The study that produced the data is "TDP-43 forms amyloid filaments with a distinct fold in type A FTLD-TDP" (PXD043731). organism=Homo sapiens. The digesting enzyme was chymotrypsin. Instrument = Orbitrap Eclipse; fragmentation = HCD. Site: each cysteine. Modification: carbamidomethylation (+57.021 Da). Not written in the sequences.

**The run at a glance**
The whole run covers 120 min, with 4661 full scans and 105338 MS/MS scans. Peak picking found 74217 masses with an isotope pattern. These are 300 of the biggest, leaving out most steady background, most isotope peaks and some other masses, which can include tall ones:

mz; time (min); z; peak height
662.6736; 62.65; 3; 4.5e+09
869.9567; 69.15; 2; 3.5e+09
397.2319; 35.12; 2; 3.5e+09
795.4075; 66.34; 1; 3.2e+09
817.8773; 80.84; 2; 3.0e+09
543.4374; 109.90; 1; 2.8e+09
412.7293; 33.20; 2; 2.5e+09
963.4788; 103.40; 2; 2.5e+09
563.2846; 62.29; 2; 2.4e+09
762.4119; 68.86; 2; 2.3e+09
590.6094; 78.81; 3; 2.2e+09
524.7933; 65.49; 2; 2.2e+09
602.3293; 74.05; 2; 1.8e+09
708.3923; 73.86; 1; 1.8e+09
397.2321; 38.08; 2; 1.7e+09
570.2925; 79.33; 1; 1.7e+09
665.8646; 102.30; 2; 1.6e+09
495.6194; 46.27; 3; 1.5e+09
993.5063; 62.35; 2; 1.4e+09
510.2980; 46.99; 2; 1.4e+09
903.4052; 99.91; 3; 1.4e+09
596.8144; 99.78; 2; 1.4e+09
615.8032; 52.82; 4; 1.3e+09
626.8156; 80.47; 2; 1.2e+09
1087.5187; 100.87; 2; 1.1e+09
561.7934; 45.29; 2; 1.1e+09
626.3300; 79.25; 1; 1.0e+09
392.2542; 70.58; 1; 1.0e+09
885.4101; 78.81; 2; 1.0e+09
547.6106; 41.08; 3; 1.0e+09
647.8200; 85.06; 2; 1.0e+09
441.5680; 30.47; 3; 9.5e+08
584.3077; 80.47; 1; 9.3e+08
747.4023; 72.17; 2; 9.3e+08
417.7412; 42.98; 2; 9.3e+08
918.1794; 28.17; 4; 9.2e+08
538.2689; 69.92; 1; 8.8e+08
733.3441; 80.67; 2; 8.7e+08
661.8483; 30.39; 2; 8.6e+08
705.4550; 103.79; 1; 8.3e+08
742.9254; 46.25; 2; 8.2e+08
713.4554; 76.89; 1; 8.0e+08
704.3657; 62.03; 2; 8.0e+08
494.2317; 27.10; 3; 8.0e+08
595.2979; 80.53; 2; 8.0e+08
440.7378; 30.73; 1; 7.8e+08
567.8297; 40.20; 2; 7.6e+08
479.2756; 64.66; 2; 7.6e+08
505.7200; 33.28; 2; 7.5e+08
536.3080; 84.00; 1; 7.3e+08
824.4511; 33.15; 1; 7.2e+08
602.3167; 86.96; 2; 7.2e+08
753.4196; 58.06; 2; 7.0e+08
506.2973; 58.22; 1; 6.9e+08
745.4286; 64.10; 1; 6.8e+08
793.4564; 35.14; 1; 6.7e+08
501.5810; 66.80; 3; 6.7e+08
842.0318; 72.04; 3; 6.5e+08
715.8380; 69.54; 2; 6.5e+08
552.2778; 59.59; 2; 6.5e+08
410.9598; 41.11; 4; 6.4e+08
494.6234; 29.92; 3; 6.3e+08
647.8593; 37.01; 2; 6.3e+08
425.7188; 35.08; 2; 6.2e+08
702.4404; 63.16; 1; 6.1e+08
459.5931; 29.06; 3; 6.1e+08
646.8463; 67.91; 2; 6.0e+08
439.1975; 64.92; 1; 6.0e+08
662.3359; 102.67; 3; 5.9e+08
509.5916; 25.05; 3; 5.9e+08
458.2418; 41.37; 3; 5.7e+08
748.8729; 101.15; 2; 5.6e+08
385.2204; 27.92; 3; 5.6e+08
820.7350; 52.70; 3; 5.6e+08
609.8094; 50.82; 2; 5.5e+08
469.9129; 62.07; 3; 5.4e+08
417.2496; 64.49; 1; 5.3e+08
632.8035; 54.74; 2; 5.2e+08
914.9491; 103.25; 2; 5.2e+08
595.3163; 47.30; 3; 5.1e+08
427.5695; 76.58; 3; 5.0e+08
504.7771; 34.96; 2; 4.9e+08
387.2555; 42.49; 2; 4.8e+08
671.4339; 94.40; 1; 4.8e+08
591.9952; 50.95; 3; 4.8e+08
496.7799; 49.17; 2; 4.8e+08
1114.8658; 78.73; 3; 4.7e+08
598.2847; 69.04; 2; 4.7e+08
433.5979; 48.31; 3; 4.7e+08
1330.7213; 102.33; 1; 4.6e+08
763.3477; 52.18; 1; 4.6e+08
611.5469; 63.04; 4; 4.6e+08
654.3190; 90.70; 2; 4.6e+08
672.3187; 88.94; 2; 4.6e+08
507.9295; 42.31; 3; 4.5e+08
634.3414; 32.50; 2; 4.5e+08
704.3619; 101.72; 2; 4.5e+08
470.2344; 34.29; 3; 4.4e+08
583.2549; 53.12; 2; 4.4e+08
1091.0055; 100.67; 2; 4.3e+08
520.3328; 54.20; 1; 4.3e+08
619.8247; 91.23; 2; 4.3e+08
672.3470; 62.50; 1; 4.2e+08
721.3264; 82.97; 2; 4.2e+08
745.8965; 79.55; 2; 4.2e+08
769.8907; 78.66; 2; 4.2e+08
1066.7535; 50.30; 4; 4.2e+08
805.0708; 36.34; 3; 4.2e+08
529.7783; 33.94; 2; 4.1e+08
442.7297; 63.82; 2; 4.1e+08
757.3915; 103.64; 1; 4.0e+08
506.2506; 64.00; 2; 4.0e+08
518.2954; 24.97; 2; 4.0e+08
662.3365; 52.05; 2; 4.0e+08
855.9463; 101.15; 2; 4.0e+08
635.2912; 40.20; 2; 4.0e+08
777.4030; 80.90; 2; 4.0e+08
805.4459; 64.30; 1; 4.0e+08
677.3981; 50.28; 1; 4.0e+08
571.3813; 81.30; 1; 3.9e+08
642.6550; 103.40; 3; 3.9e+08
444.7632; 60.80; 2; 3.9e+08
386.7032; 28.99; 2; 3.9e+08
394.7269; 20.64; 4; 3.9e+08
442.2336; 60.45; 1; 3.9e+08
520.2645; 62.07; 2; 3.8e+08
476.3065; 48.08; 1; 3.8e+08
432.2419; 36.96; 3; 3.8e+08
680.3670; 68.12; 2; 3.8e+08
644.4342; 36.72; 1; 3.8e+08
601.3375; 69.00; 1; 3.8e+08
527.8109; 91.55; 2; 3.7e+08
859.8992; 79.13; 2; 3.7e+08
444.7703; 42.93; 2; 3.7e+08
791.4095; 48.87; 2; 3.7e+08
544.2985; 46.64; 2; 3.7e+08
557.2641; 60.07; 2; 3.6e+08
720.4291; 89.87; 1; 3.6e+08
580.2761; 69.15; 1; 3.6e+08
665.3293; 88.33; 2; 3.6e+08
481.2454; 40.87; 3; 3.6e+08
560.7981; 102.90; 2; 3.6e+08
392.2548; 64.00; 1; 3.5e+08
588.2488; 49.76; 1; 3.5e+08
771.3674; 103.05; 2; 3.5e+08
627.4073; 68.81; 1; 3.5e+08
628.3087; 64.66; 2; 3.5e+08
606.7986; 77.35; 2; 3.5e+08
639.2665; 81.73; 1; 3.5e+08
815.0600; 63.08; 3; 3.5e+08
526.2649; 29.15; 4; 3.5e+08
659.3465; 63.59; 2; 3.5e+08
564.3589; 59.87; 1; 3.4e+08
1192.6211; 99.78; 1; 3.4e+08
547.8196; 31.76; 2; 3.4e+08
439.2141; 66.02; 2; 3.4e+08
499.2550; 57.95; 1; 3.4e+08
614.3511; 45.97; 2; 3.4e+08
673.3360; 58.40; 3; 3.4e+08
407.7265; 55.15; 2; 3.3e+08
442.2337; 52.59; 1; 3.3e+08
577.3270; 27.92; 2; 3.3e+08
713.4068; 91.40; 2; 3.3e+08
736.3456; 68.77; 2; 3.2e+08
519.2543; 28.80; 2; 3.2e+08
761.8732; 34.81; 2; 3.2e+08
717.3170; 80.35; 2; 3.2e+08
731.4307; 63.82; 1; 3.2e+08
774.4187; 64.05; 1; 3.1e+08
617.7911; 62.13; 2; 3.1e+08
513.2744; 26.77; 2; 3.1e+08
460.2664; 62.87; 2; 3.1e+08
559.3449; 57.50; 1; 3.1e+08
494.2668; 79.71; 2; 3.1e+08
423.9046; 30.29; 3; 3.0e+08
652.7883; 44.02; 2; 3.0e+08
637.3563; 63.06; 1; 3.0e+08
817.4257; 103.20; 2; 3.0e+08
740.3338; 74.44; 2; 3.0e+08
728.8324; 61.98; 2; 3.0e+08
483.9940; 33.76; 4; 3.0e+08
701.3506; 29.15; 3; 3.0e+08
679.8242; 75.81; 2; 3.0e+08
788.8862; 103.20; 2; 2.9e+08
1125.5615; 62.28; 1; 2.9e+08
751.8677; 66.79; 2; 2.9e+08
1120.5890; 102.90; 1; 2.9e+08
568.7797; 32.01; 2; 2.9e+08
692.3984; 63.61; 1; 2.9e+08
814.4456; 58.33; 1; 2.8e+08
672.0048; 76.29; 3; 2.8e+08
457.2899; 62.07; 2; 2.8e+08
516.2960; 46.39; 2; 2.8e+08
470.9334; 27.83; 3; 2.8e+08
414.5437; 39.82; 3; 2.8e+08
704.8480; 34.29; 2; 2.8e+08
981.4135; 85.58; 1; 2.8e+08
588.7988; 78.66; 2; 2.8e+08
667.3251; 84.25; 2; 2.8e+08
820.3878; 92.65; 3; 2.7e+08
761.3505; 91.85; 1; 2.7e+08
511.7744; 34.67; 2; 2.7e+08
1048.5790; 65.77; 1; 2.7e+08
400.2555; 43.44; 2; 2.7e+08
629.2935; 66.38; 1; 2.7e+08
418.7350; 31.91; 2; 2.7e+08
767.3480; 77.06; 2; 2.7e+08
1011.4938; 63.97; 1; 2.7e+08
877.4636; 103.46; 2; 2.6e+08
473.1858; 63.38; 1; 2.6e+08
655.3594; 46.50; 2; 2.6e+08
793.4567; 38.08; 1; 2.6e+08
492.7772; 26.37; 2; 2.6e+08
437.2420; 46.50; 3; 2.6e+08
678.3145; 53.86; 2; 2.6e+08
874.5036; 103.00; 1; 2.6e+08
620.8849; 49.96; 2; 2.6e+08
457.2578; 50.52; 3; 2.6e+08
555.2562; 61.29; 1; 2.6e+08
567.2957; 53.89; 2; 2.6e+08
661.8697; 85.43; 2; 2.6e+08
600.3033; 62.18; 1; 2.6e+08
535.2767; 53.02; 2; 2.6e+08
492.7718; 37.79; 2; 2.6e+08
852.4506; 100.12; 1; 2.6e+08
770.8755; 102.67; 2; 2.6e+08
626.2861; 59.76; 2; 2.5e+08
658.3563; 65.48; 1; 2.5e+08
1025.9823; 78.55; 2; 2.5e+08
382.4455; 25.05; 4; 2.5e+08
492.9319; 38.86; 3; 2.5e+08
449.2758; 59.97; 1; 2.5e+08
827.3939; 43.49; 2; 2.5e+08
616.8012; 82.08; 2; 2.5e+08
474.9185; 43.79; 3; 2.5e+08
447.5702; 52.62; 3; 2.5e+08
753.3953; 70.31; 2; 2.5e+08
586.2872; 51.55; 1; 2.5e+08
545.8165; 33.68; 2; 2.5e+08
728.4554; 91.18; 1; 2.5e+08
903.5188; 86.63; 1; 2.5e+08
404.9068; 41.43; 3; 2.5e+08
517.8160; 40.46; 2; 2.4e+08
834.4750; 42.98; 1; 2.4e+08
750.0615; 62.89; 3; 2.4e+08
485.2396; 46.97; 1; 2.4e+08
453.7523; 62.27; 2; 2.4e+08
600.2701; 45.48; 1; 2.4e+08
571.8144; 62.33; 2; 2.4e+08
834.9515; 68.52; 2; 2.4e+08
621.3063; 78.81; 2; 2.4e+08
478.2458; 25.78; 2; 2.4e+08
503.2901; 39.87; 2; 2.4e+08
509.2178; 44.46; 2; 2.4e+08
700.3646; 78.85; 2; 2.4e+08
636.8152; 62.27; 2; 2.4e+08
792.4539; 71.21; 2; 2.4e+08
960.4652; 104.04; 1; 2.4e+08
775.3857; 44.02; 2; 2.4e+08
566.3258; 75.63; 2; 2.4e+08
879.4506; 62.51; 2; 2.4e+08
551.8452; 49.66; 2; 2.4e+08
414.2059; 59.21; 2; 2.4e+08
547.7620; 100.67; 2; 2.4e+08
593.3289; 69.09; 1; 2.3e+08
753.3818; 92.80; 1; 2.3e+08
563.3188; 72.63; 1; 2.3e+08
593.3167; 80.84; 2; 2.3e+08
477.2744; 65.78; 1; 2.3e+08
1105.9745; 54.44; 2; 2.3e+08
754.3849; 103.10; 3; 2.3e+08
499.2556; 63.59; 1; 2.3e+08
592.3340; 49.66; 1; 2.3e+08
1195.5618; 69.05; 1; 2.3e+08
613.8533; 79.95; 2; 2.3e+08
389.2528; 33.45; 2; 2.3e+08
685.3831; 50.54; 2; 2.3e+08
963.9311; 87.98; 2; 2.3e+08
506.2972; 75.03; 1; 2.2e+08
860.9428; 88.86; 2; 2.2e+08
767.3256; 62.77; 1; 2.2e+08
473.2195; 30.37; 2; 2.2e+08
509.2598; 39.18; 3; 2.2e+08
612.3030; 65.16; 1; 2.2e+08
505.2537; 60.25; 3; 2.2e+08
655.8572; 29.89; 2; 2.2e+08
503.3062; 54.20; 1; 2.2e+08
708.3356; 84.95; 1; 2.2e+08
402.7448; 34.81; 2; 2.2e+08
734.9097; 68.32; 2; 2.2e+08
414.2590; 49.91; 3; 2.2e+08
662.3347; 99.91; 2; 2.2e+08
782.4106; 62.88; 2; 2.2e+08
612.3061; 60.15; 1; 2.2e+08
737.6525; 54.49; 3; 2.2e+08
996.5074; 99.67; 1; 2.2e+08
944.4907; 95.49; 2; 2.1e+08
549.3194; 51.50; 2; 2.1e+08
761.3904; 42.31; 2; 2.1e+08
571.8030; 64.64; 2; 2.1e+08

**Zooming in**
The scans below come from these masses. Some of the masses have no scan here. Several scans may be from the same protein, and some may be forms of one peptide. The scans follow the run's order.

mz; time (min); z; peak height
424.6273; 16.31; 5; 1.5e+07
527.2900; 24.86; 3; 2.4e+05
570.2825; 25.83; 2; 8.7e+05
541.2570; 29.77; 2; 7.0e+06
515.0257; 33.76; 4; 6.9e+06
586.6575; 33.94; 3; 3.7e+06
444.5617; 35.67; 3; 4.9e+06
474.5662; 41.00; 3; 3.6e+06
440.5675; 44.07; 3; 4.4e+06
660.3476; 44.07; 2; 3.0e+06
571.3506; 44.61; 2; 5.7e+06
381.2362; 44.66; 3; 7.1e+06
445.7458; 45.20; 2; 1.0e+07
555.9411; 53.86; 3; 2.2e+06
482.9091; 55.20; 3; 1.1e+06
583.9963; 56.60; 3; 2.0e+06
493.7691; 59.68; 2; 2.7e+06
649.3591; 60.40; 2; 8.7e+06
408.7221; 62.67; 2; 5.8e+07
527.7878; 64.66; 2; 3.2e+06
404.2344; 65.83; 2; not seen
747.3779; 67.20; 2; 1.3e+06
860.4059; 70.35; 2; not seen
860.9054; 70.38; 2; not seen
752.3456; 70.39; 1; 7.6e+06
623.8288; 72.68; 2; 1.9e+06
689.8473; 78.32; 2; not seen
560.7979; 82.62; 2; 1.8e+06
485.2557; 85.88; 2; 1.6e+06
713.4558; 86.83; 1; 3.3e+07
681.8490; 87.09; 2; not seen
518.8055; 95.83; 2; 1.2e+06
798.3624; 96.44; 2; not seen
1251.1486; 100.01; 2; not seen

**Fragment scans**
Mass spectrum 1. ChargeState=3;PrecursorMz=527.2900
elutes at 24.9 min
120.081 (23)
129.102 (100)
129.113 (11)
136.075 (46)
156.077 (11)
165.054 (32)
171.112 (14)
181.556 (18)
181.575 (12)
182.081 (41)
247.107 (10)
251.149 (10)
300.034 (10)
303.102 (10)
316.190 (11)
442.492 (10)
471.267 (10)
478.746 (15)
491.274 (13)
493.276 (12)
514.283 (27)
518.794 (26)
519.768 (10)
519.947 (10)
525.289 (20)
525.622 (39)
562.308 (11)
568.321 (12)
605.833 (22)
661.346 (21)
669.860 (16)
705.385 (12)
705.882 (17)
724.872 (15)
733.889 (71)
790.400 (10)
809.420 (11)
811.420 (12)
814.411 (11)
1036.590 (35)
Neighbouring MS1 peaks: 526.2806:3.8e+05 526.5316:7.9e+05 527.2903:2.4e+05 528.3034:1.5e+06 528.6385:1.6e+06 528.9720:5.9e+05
Peak annotations: 129.11 is imm. R; 171.11 is b2; 518.79 is y10²⁺; 562.31 is y11²⁺; 605.83 is y12²⁺; 661.35 is y13-NH3²⁺; 669.86 is y13²⁺; 705.39 is y14²⁺; 705.88 is y14²⁺ iso1; 724.87 is b15²⁺; 733.89 is y15²⁺; 1036.59 is y10
Best hit: IGAQSSPGPKRPGNTL (confidence 90%)

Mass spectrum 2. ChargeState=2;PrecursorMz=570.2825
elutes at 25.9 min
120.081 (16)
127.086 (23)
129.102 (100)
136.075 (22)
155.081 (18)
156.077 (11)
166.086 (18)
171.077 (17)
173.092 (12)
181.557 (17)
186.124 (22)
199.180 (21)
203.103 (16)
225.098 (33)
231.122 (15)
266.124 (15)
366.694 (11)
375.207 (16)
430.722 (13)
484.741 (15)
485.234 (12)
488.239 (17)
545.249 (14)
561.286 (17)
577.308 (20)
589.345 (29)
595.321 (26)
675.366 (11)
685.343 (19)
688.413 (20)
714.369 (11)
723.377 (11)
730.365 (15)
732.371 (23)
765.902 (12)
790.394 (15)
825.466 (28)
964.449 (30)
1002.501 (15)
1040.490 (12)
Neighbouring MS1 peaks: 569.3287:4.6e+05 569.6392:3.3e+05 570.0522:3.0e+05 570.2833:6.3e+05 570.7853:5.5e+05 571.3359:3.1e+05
Peak annotations: 120.08 is imm. F; 166.09 is y1; 225.10 is b2; 366.69 is b7²⁺; 430.72 is b8²⁺; 545.25 is y4; 577.31 is b6-H2O; 595.32 is b6; 714.37 is b7-H2O; 1002.50 is y9
Best hit: HSSIVAHQNF (confidence 99%)

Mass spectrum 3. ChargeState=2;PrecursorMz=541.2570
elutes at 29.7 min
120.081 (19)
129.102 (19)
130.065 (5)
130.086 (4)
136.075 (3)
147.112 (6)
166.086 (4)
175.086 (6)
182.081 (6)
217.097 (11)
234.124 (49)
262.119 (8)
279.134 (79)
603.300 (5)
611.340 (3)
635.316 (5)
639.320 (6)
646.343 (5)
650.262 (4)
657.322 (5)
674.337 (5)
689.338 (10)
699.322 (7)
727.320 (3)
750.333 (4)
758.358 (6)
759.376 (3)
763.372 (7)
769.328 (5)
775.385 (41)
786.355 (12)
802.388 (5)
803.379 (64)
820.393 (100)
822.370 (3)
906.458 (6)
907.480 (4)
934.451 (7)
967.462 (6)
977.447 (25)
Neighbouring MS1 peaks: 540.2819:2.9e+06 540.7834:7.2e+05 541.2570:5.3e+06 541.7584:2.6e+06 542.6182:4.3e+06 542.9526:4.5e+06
Peak annotations: 120.08 is imm. F; 136.08 is imm. Y; 182.08 is y1; 234.12 is a2; 262.12 is b2; 279.13 is y2; 603.30 is b5; 635.32 is y5; 646.34 is a6; 674.34 is b6; 763.37 is y6; 775.39 is a7; 786.36 is b7-NH3; 802.39 is y7-H2O; 803.38 is b7; 820.39 is y7; 967.46 is y8
Best hit: NFGQRAEPY (confidence 99%)

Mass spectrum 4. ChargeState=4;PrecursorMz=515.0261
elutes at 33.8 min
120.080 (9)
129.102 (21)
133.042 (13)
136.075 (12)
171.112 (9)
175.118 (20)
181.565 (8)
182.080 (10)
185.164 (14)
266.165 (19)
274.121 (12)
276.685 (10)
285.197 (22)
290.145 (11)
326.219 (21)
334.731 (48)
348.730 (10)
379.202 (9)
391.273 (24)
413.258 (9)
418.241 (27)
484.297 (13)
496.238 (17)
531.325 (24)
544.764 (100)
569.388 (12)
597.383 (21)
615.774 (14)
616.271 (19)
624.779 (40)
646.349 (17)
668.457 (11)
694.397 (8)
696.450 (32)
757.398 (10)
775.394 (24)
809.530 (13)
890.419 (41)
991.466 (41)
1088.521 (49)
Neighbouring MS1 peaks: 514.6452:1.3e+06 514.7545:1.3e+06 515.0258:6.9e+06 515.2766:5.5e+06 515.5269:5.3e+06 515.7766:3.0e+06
Peak annotations: 133.04 is imm. C(cam); 175.12 is y1; 266.17 is y4²⁺; 274.12 is IC internal; 290.15 is y2; 348.73 is b6²⁺; 413.26 is b3; 418.24 is y3; 484.30 is b4; 496.24 is y8²⁺; 531.33 is y4; 544.76 is y9²⁺; 569.39 is a5; 597.38 is b5; 615.77 is y10-H2O²⁺; 616.27 is y10-NH3²⁺; 624.78 is y10²⁺; 646.35 is y5; 668.46 is a6; 696.45 is b6; 775.39 is y6; 809.53 is b7; 890.42 is y7; 991.47 is y8; 1088.52 is y9
Best hit: QRKAIVICPTDEDLKDR (confidence 98%)

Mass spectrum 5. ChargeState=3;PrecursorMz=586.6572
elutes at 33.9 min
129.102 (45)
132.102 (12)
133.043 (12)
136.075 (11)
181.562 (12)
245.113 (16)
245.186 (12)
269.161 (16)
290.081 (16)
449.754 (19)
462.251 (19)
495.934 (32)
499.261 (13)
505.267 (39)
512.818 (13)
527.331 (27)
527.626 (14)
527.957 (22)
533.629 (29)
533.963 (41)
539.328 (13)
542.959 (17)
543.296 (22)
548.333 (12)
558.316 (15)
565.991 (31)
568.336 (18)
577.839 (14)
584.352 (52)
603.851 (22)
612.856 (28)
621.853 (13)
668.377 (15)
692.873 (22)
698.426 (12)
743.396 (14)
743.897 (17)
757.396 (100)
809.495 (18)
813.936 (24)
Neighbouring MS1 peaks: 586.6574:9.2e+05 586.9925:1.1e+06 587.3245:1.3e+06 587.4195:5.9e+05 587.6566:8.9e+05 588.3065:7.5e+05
Peak annotations: 132.10 is y1; 133.04 is imm. C(cam); 245.19 is y2; 512.82 is b10²⁺; 527.33 is b5; 539.33 is b11-H2O²⁺; 548.33 is b11²⁺; 584.35 is b6; 603.85 is b12-H2O²⁺; 612.86 is b12²⁺; 692.87 is b13²⁺; 757.40 is b14²⁺; 809.50 is b8; 813.94 is b15²⁺
Best hit: IRGTVGPKSKAECEIL (confidence 99%)

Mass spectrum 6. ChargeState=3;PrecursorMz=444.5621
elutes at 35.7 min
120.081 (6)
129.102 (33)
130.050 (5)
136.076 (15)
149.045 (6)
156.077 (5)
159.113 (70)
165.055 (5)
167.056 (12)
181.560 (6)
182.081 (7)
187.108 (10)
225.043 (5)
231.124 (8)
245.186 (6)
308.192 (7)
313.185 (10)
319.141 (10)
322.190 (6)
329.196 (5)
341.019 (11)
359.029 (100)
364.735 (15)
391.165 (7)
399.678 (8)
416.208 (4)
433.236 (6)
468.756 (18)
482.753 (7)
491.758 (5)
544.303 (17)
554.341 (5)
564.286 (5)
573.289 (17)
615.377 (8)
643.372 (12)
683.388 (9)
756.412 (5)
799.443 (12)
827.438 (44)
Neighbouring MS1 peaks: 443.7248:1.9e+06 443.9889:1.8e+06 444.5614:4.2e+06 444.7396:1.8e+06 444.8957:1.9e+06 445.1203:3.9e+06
Peak annotations: 136.08 is imm. Y; 159.11 is a2; 182.08 is y1; 187.11 is b2; 319.14 is y2; 564.29 is y10-H2O²⁺; 573.29 is y10²⁺
Best hit: SVANRLVESGHY (confidence 75%); or another sequence or form (confidence 25%)

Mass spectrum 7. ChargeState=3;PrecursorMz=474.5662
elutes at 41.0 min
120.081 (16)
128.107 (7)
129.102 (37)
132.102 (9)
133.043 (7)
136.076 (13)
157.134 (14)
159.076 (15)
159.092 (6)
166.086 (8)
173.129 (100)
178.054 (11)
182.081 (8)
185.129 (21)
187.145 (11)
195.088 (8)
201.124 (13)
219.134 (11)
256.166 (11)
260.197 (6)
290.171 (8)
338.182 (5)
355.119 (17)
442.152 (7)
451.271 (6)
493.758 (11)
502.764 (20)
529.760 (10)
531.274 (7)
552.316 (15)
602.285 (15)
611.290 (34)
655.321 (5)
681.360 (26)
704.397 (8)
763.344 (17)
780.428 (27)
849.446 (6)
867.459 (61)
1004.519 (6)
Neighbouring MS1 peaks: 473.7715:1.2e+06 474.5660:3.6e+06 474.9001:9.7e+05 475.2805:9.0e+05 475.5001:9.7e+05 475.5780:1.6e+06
Peak annotations: 133.04 is imm. C(cam); 136.08 is imm. Y; 173.13 is a2; 182.08 is y1; 195.09 is GH internal; 201.12 is b2; 338.18 is y2; 355.12 is CGH internal; 442.15 is CGHS internal; 451.27 is y3; 493.76 is y8-H2O²⁺; 502.76 is y8²⁺; 531.27 is y9²⁺; 552.32 is y4; 602.29 is y10-H2O²⁺; 611.29 is y10²⁺; 681.36 is y5; 780.43 is y6; 849.45 is y7-H2O; 867.46 is y7; 1004.52 is y8
Best hit: SICGHSVETIRY (confidence 99%)

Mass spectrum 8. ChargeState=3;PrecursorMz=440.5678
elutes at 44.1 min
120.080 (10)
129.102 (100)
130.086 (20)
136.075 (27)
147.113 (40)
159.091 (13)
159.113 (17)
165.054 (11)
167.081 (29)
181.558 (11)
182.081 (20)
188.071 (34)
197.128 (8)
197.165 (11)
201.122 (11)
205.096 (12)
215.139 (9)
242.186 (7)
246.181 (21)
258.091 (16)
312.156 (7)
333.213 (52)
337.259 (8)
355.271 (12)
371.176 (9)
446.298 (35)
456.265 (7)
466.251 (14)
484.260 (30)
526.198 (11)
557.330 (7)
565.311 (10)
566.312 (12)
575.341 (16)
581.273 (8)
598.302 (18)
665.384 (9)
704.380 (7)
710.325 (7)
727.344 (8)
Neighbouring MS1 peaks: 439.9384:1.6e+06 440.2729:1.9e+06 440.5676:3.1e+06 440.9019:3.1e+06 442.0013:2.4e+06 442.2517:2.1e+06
Peak annotations: 129.10 is y1-H2O; 130.09 is y1-NH3; 147.11 is y1; 215.14 is y4-NH3²⁺; 246.18 is y2; 333.21 is y3; 371.18 is b3-H2O; 446.30 is y4; 466.25 is y8²⁺; 484.26 is b4-H2O; 557.33 is y5-H2O; 575.34 is y5; 598.30 is b5-H2O; 704.38 is y6; 727.34 is b6-H2O
Best hit: EMKINEEISVK (confidence 99%)

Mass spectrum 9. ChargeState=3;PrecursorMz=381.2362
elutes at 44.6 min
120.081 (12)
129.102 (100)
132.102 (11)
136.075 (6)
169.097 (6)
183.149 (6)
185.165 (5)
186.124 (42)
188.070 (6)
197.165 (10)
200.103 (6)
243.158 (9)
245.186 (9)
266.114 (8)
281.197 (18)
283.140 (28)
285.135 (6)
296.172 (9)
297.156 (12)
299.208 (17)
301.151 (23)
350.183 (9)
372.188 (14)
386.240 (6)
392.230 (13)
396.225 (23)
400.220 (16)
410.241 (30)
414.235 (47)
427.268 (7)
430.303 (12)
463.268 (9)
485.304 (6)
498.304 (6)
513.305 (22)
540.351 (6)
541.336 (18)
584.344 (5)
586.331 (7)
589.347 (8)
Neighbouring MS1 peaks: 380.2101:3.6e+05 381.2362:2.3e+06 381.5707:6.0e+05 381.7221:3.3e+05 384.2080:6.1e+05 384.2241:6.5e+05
Peak annotations: 132.10 is y1; 245.19 is y2; 283.14 is b3-H2O; 299.21 is GKI internal; 301.15 is b3; 386.24 is a4; 396.23 is b4-H2O; 414.24 is b4; 427.27 is QGKL internal; 430.30 is y4; 513.31 is b5; 541.34 is y5-NH3; 584.34 is b6
Best hit: DGKIVAQGKLL (confidence 99%)

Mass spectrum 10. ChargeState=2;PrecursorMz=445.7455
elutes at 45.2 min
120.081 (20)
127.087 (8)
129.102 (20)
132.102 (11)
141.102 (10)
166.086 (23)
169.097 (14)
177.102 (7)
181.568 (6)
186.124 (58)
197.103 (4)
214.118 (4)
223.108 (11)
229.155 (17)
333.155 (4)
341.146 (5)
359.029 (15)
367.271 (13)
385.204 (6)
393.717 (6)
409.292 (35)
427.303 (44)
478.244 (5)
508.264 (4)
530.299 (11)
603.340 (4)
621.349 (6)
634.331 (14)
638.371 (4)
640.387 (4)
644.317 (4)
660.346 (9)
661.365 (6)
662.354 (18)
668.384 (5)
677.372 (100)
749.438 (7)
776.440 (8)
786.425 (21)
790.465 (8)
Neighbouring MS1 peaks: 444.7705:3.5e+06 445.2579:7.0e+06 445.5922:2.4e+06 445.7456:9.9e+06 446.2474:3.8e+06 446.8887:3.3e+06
Peak annotations: 120.08 is imm. F; 166.09 is y1; 186.12 is a2; 214.12 is b2; 223.11 is y2; 333.16 is y3-H2O; 640.39 is a6; 660.35 is y6-NH3; 668.38 is b6; 677.37 is y6; 776.44 is y7
Best hit: NVGRLQGF (confidence 98%)

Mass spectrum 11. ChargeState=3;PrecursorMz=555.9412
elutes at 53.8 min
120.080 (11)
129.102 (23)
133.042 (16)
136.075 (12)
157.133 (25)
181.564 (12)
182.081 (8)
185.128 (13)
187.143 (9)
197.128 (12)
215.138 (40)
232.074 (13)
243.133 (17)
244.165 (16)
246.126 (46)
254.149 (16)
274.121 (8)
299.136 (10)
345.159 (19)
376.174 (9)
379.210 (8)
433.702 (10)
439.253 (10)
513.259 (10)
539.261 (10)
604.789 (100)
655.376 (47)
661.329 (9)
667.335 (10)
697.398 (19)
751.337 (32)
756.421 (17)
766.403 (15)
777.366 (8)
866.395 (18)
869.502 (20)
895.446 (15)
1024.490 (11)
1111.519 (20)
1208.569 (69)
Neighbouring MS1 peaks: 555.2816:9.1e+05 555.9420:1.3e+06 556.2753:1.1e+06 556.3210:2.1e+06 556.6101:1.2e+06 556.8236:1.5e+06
Peak annotations: 120.08 is imm. F; 133.04 is imm. C(cam); 157.13 is a2; 185.13 is b2; 232.07 is AC internal; 246.13 is CI-CO internal; 274.12 is CI internal; 345.16 is b3; 379.21 is y3; 604.79 is y10²⁺; 661.33 is y11²⁺; 667.34 is y5; 766.40 is y6; 895.45 is y7; 1024.49 is y8; 1111.52 is y9; 1208.57 is y10
Best hit: LACIPSEEVCKRGF (confidence 99%)

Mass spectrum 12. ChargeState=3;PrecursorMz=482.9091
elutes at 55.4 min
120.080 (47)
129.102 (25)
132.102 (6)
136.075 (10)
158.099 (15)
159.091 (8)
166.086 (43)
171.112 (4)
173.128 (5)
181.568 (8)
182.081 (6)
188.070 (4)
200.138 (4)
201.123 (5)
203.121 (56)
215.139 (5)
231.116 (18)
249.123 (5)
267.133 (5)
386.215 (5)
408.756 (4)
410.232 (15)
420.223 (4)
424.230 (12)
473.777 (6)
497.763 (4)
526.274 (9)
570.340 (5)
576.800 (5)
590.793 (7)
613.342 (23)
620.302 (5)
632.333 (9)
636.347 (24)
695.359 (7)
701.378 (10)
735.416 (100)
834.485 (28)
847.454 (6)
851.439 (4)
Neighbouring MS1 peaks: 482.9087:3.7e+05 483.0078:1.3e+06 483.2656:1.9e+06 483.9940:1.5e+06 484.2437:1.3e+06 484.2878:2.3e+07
Peak annotations: 120.08 is imm. F; 166.09 is y1; 249.12 is y2-H2O; 267.13 is y2; 386.22 is b3; 424.23 is b7²⁺; 497.76 is b8²⁺; 526.27 is b9²⁺; 590.79 is b10²⁺; 613.34 is b5; 847.45 is b7
Best hit: RQTLNPHFGETF (confidence 99%)

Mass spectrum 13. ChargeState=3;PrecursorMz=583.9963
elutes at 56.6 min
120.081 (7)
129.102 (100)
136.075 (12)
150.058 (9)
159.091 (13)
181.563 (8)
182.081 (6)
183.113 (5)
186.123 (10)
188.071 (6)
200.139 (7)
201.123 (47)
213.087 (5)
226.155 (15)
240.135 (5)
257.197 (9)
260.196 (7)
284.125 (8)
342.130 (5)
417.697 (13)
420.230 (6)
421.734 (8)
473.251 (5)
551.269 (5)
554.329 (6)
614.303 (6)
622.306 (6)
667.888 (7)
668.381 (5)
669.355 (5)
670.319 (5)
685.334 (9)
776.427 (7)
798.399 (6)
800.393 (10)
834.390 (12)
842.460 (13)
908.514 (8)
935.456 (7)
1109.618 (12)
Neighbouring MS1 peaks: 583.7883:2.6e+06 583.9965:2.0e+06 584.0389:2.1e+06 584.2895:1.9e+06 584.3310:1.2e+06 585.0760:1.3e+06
Peak annotations: 183.11 is b2-NH3; 200.14 is b2; 260.20 is y2; 421.73 is y7²⁺; 667.89 is y12²⁺; 842.46 is y7; 908.51 is b9; 1109.62 is y10
Best hit: AKSEPKPGLPEDLQKL (confidence 90%)

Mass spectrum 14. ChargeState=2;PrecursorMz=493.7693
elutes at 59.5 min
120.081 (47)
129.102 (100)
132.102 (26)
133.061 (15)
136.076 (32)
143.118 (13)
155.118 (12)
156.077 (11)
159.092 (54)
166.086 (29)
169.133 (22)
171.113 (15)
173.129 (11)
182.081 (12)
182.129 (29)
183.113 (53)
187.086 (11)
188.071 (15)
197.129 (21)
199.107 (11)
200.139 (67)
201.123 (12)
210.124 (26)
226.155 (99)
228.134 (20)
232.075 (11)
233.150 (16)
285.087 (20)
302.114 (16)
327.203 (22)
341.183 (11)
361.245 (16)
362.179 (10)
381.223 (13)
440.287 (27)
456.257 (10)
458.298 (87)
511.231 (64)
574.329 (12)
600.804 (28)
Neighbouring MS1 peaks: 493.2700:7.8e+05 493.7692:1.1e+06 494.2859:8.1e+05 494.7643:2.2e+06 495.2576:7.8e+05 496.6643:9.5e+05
Peak annotations: 132.10 is y1; 159.09 is imm. W; 200.14 is a2; 210.12 is b2-H2O; 228.13 is b2; 233.15 is y2; 327.20 is PKT internal; 341.18 is DPK internal; 361.25 is y3; 440.29 is y4-H2O; 458.30 is y4; 511.23 is b4-H2O
Best hit: QVWDPKTL (confidence 99%)

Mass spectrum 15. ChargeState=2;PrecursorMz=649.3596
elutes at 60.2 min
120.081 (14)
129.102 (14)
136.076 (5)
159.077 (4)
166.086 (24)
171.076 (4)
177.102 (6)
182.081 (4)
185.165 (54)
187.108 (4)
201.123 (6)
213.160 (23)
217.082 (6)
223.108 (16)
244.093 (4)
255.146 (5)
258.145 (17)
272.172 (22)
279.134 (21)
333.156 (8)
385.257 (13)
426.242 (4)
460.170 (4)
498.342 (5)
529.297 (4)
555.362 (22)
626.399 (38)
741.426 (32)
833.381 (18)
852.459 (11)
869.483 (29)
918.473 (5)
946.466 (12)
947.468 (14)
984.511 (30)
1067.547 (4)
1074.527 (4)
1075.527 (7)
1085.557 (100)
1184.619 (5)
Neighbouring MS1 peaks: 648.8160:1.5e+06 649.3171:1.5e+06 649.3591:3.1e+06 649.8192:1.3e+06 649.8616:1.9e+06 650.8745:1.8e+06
Peak annotations: 185.17 is a2; 201.12 is VT internal; 213.16 is b2; 217.08 is TD internal; 244.09 is DQ internal; 255.15 is y2-NH3; 272.17 is y2; 385.26 is y3; 426.24 is y8-H2O²⁺; 460.17 is TDQD internal; 498.34 is y4; 555.36 is y5; 626.40 is y6; 741.43 is y7; 852.46 is y8-NH3; 869.48 is y8; 984.51 is y9; 1067.55 is y10-H2O; 1085.56 is y10; 1184.62 is y11
Best hit: LVTDQDAGLLPR (confidence 99%)

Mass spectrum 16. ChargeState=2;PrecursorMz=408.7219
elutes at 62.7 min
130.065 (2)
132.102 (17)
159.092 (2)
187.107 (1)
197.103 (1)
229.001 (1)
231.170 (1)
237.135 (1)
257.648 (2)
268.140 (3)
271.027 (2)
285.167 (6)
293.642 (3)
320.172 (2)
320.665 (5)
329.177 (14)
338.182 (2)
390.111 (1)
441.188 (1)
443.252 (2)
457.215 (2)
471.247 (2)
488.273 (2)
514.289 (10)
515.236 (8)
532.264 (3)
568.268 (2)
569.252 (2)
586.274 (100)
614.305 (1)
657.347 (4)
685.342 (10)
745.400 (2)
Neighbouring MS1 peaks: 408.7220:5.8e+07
Peak annotations: 132.10 is y1; 159.09 is imm. W; 231.17 is y2; 268.14 is b3-NH3; 285.17 is b3; 293.64 is b5²⁺; 443.25 is a4; 471.25 is b4; 515.24 is GRWD internal; 568.27 is b5-H2O; 569.25 is b5-NH3; 586.27 is b5; 657.35 is a6; 685.34 is b6; 745.40 is y6
Best hit: AGRWDVL (confidence 99%)

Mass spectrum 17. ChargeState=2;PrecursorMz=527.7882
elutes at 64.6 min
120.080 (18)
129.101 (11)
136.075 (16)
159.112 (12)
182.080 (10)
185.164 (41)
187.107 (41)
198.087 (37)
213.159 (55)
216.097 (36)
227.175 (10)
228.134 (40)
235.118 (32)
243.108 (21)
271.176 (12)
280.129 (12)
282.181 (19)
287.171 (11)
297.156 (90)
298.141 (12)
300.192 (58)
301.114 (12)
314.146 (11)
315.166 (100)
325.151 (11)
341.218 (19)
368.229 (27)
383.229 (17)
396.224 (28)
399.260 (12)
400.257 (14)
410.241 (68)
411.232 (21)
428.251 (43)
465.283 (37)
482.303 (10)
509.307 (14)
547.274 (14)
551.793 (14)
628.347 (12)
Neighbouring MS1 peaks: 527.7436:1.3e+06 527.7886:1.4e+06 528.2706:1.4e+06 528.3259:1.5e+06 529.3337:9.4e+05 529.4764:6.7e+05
Peak annotations: 136.08 is imm. Y; 213.16 is y2-H2O; 243.11 is b3; 314.15 is b4; 368.23 is y3; 465.28 is y4; 628.35 is y5
Best hit: GGQALYPHVL (confidence 90%)

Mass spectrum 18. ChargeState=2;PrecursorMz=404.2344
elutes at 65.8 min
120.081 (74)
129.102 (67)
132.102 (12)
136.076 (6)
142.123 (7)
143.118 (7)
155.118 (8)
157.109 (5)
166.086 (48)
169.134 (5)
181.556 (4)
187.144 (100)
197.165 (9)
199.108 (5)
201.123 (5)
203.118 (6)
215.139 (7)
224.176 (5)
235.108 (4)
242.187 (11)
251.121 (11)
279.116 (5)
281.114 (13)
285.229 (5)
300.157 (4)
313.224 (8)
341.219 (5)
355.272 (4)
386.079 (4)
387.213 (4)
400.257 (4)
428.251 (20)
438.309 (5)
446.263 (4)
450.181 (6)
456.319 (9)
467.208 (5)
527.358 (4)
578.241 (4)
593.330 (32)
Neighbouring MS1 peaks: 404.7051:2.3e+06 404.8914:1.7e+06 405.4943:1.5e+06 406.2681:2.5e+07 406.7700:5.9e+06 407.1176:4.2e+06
Peak annotations: 120.08 is imm. F; 166.09 is y1; 187.14 is a2; 215.14 is b2; 242.19 is IK internal; 281.11 is y2; 300.16 is LAD internal; 313.22 is KLA internal; 355.27 is IKL internal; 428.25 is KLAD internal; 438.31 is b4-H2O; 456.32 is b4; 527.36 is b5; 593.33 is y5
Best hit: TIKLADF (confidence 80%); or TLKLADF (confidence 15%)
Mass alone cannot separate the I and L versions.

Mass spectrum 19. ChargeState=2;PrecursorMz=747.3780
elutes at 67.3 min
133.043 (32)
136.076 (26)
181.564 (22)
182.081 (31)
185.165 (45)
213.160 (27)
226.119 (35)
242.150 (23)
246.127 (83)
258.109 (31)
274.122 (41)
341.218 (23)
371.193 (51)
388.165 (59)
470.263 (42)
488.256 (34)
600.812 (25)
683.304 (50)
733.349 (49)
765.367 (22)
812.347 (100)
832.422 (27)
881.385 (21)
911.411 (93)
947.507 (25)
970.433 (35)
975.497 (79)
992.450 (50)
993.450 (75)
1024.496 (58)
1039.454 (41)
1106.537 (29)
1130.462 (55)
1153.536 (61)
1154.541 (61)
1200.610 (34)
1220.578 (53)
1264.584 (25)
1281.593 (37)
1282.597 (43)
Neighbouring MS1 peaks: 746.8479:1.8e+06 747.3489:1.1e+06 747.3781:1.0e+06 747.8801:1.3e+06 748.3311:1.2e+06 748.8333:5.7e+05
Peak annotations: 136.08 is imm. Y; 182.08 is y1; 185.17 is a2; 213.16 is b2; 341.22 is b3; 371.19 is LQE internal; 470.26 is b4; 683.30 is y5; 812.35 is y6; 911.41 is y7; 1024.50 is y8; 1153.54 is y9; 1154.54 is y9 iso1; 1281.59 is y10; 1282.60 is y10 iso1
Best hit: VLQELVETERDY (confidence 99%)
Probable co-eluting peptide: CLNICVGESGDRL [z=2] - 274.12 is b2; 388.17 is b3; 733.35 is y7; 832.42 is y8; 992.45 is y9

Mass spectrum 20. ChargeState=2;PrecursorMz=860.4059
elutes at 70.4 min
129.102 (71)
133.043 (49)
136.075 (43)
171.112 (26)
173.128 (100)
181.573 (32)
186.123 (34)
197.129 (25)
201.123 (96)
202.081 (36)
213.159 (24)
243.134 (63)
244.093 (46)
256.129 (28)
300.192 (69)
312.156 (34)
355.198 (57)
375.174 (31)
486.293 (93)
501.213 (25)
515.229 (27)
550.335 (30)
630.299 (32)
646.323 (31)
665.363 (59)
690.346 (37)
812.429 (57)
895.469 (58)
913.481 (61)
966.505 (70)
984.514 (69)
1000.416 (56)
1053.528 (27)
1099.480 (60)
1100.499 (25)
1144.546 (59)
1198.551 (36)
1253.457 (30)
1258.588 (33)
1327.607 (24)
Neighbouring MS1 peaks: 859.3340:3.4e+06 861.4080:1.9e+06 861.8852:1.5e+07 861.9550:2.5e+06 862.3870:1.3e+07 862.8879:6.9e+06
Peak annotations: 133.04 is imm. C(cam); 173.13 is a2; 201.12 is b2; 202.08 is NS internal; 213.16 is VI internal; 243.13 is y2-H2O; 244.09 is NE internal; 300.19 is b3; 501.21 is HDFT internal; 550.34 is b5; 665.36 is b6; 812.43 is b7; 895.47 is b8-H2O; 913.48 is b8; 966.51 is b9-H2O; 984.51 is b9; 1144.55 is b10; 1258.59 is b11; 1327.61 is b12-H2O
Best hit: TVVIHDFTACNSNEL (confidence 99%)

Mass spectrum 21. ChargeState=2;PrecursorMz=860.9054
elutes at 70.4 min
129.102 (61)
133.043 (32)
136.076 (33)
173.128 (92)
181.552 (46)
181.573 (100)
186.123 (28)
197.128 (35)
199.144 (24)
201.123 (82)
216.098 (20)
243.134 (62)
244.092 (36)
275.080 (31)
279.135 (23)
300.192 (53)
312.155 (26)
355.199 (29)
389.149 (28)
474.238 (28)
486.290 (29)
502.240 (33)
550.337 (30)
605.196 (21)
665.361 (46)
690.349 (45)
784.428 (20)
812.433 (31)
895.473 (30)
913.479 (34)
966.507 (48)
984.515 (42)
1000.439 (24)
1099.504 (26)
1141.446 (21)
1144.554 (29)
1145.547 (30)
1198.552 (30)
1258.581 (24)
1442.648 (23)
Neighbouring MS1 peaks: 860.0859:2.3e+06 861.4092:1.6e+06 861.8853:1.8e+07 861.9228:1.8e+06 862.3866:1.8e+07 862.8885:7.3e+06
Peak annotations: 133.04 is imm. C(cam); 173.13 is a2; 199.14 is VV internal; 201.12 is b2; 216.10 is NE-CO internal; 243.13 is y2-H2O; 244.09 is NE internal; 275.08 is CN internal; 300.19 is b3; 550.34 is b5; 665.36 is b6; 812.43 is b7; 895.47 is b8-H2O; 913.48 is b8; 966.51 is b9-H2O; 984.52 is b9; 1144.55 is b10; 1258.58 is b11; 1442.65 is b13-NH3
Best hit: TVVIHDFTACNSNEL as its M+1 isotope (confidence 99%)

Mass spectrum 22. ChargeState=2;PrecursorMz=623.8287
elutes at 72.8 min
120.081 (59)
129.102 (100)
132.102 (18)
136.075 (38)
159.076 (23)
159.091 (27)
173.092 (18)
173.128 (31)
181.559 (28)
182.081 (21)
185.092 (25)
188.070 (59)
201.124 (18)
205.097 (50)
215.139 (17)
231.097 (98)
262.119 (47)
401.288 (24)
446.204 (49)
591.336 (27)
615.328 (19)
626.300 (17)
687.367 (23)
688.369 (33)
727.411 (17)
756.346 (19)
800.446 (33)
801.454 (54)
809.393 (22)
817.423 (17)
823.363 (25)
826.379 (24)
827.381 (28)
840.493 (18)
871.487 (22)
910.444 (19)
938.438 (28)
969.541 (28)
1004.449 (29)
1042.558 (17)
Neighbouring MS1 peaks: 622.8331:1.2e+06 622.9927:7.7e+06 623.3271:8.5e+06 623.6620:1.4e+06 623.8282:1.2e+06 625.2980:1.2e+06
Peak annotations: 159.08 is b2; 159.09 is imm. W; 205.10 is y1; 262.12 is y2; 446.20 is y4; 687.37 is b7; 688.37 is b7 iso1; 800.45 is b8; 801.45 is b8 iso1
Best hit: TGSALKEIPSGW as its M+1 isotope (confidence 90%)

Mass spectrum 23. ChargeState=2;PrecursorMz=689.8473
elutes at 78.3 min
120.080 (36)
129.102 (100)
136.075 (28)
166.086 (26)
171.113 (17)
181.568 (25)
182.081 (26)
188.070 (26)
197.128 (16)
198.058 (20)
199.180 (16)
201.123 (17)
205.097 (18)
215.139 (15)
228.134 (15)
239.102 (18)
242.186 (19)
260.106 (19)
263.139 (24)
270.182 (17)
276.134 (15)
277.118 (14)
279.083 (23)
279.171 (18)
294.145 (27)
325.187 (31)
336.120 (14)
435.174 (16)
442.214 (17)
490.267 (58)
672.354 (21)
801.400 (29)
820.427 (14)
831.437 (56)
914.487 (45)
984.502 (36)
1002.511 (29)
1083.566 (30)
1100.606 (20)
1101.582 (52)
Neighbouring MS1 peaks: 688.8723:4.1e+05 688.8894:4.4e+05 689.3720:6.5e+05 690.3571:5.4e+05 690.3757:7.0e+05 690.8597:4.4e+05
Peak annotations: 205.10 is y1; 279.08 is b2; 435.17 is b4; 831.44 is y8; 1100.61 is y11
Best hit: MM[+15.9949]VGLPAAGKTTW (confidence 70%); or M[+15.9949]MVGLPAAGKTTW (confidence 20%)
Same sequence; the site is what is uncertain.

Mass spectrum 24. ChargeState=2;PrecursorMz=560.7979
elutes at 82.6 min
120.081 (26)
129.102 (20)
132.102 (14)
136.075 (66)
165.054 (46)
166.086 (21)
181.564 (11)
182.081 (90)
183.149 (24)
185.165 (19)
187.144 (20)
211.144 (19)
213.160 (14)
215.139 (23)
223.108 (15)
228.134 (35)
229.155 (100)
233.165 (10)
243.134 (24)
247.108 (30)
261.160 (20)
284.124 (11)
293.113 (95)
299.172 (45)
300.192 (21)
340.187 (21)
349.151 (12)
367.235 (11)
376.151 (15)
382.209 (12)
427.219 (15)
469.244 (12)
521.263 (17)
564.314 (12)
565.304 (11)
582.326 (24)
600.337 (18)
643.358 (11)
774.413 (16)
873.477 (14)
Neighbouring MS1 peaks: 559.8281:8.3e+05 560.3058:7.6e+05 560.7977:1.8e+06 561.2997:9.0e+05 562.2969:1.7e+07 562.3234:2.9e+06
Peak annotations: 136.08 is imm. Y; 182.08 is y1; 228.13 is b2; 293.11 is y2-H2O; 299.17 is b3; 340.19 is PIE internal; 427.22 is SPIE internal; 521.26 is y4; 582.33 is b6-H2O; 600.34 is b6
Best hit: LNALTSPIEY (confidence 90%)

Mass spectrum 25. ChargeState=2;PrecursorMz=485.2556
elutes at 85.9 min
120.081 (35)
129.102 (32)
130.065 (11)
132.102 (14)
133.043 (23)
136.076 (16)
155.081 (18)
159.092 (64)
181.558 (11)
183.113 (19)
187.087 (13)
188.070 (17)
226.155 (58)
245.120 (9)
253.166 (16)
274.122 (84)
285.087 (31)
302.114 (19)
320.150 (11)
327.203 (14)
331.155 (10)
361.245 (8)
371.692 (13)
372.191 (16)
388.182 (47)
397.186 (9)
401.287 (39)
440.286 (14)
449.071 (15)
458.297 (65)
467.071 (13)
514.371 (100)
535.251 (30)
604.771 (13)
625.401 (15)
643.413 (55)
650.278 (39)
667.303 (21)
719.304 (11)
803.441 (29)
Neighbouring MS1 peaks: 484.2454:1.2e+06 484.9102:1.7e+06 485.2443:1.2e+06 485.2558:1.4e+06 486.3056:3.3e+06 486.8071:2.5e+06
Relative to scan 14, the neutral mass is about 17.03 Da lighter. Shared peaks include scan 14's y1, y3 and y4.
Peak annotations: 132.10 is y1; 159.09 is imm. W; 183.11 is a2; 361.25 is y3; 371.69 is y6-NH3²⁺; 397.19 is b3; 440.29 is y4-H2O; 458.30 is y4
Best hit: [-17.0265]-QVWDPKTL (confidence 99%)
Probable co-eluting peptide: KGSDFDCELRLL [z=3] - 388.18 is b4; 401.29 is y3; 514.37 is y4; 535.25 is b5; 643.41 is y5; 650.28 is b6; 803.44 is y6

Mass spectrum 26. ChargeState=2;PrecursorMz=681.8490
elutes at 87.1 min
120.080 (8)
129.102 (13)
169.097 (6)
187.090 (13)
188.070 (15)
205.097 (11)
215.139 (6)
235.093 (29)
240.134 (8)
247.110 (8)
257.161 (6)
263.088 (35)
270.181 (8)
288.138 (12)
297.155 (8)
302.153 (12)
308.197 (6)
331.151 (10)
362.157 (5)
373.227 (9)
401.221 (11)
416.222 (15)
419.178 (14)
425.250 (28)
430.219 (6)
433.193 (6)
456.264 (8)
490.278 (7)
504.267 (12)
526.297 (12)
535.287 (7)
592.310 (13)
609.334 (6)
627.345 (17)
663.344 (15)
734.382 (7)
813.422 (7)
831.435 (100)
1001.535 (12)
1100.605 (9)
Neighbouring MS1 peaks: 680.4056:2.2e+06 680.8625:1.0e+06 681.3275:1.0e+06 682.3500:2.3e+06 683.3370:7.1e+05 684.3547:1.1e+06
Peak annotations: 169.10 is PA internal; 205.10 is y1; 235.09 is a2; 240.13 is PAA internal; 257.16 is AGK internal; 263.09 is b2; 270.18 is VGL internal; 288.14 is MVG internal; 297.16 is PAAG internal; 362.16 is b3; 401.22 is MVGL internal; 416.22 is y8²⁺; 419.18 is b4; 425.25 is PAAGK internal; 526.30 is PAAGKT internal; 535.29 is y4; 592.31 is y5; 663.34 is y6; 734.38 is y7; 813.42 is y8-H2O; 831.44 is y8; 1001.54 is y10; 1100.61 is y11
Best hit: MMVGLPAAGKTTW (confidence 99%)

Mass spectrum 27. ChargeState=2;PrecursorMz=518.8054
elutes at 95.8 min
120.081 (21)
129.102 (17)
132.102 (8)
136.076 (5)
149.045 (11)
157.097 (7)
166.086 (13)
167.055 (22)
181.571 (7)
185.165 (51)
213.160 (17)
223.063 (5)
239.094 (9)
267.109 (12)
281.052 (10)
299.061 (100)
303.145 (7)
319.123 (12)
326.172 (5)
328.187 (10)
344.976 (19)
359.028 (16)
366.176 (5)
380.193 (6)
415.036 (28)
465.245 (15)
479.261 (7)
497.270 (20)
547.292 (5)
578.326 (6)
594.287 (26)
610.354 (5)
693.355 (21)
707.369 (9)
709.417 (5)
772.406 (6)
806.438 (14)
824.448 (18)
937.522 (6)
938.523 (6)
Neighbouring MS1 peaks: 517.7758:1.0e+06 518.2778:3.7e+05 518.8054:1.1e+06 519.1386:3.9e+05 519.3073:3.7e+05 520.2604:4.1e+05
Peak annotations: 132.10 is y1; 185.17 is a2; 213.16 is b2; 328.19 is b3; 366.18 is HEV internal; 380.19 is IHE internal; 465.25 is DVIH internal; 479.26 is y4-H2O; 497.27 is y4; 610.35 is y5; 709.42 is y6; 806.44 is b7; 824.45 is y7
Best hit: VLDVIHEVL (confidence 99%)

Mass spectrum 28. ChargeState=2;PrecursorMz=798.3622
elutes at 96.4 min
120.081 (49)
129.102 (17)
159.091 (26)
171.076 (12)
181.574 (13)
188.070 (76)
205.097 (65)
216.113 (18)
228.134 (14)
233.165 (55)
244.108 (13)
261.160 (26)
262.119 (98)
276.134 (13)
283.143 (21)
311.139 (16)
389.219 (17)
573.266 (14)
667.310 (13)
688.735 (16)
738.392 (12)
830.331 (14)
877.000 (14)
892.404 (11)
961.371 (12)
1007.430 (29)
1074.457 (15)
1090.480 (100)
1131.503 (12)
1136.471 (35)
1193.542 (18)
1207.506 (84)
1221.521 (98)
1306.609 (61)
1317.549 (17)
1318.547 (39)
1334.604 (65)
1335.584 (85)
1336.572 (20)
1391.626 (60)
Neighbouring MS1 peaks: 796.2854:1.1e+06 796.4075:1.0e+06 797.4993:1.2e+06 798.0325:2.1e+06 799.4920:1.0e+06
Peak annotations: 120.08 is imm. F; 159.09 is imm. W; 205.10 is y1; 233.17 is a2; 244.11 is y2-H2O; 261.16 is b2; 262.12 is y2; 276.13 is FQ internal; 389.22 is b3; 892.40 is y7; 1007.43 is y8; 1090.48 is b9; 1136.47 is y9; 1207.51 is y10; 1221.52 is b10; 1306.61 is a11; 1317.55 is y11-H2O; 1318.55 is y11-NH3; 1334.60 is b11; 1391.63 is b12
Best hit: LFQAEDRDDMLGW (confidence 99%)

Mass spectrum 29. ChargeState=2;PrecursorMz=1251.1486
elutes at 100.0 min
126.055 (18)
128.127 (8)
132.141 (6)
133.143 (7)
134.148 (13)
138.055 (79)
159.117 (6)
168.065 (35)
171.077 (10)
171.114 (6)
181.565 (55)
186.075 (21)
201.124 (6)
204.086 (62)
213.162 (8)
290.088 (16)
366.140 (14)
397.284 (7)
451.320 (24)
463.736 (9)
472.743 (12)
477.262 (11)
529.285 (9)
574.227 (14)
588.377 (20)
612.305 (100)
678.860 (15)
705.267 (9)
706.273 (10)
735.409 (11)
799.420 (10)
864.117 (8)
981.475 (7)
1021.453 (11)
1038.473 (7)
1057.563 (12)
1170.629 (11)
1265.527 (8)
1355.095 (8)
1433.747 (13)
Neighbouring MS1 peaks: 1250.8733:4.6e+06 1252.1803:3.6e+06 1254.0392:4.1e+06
Peak annotations: -
Best hit: no peptide assigned

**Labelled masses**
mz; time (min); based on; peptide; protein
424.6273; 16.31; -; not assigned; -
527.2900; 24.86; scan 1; IGAQSSPGPKRPGNTL; TRIO
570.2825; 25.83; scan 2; HSSIVAHQNF; UBR2
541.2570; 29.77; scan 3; NFGQRAEPY; HNRNPUL1
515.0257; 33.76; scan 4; QRKAIVICPTDEDLKDR; HNRNPUL1
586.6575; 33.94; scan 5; IRGTVGPKSKAECEIL; HNRNPUL1
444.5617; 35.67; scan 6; SVANRLVESGHY (uncertain); TRIO, if the peptide is right
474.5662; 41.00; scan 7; SICGHSVETIRY; UBR2
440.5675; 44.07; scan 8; EMKINEEISVK; HNRNPUL1
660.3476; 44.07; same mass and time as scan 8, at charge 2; EMKINEEISVK; HNRNPUL1
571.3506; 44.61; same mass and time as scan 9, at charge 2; DGKIVAQGKLL; TRIO
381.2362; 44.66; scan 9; DGKIVAQGKLL; TRIO
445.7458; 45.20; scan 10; NVGRLQGF; TRIO
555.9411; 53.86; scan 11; LACIPSEEVCKRGF; TRIO
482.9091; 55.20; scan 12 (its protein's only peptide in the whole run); RQTLNPHFGETF; SYT5 (rests on one peptide)
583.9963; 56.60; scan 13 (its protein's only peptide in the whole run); AKSEPKPGLPEDLQKL; CMSS1 (rests on one peptide)
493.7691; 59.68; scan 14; QVWDPKTL; TRIO
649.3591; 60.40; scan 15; LVTDQDAGLLPR; TRIO
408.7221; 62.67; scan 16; AGRWDVL; HNRNPUL1
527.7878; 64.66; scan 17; GGQALYPHVL; HNRNPUL1
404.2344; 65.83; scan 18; TIKLADF (I or L uncertain); TRIO (or a close relative)
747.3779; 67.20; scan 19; VLQELVETERDY; TRIO
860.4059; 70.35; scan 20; TVVIHDFTACNSNEL; TRIO
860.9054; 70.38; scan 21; TVVIHDFTACNSNEL as its M+1 isotope; TRIO
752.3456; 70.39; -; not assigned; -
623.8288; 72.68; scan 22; TGSALKEIPSGW as its M+1 isotope; UBR2
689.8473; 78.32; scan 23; MM[+15.9949]VGLPAAGKTTW (site uncertain); HNRNPUL1
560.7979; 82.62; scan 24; LNALTSPIEY; TRIO
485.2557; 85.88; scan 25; [-17.0265]-QVWDPKTL; TRIO
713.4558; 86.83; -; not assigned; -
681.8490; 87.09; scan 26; MMVGLPAAGKTTW; HNRNPUL1
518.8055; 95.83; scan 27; VLDVIHEVL; TRIO
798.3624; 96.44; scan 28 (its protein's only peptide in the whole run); LFQAEDRDDMLGW; ARHGAP23 (rests on one peptide)
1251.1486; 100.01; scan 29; not assigned; -

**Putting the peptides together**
- Scans 1, 9, 10, 11, 14, 15, 18, 19, 20, 21, 24, 25 and 27: 11 peptides of Triple functional domain protein (TRIO, O75962). These scans cover residues 111-124, 537-545, 1493-1500, 1661-1675, 1758-1773, 1973-1984, 2147-2165, 2171-2182, 2277-2286 and 2931-2937 of its 3097 residues. 1 of the peptides could also come from a close relative. Scan 6 may belong here too.
- Scans 2, 7 and 22: 3 peptides of E3 ubiquitin-protein ligase UBR2 (UBR2, Q8IWV8). These scans cover residues 304-313, 590-601 and 1491-1502 of its 1755 residues.
- Scans 3, 4, 5, 8, 16, 17, 23 and 26: 7 peptides of Heterogeneous nuclear ribonucleoprotein U-like protein 1 (HNRNPUL1, Q9BUJ2). These scans cover residues 260-270, 364-373, 382-390, 409-437, 474-480 and 525-541 of its 856 residues.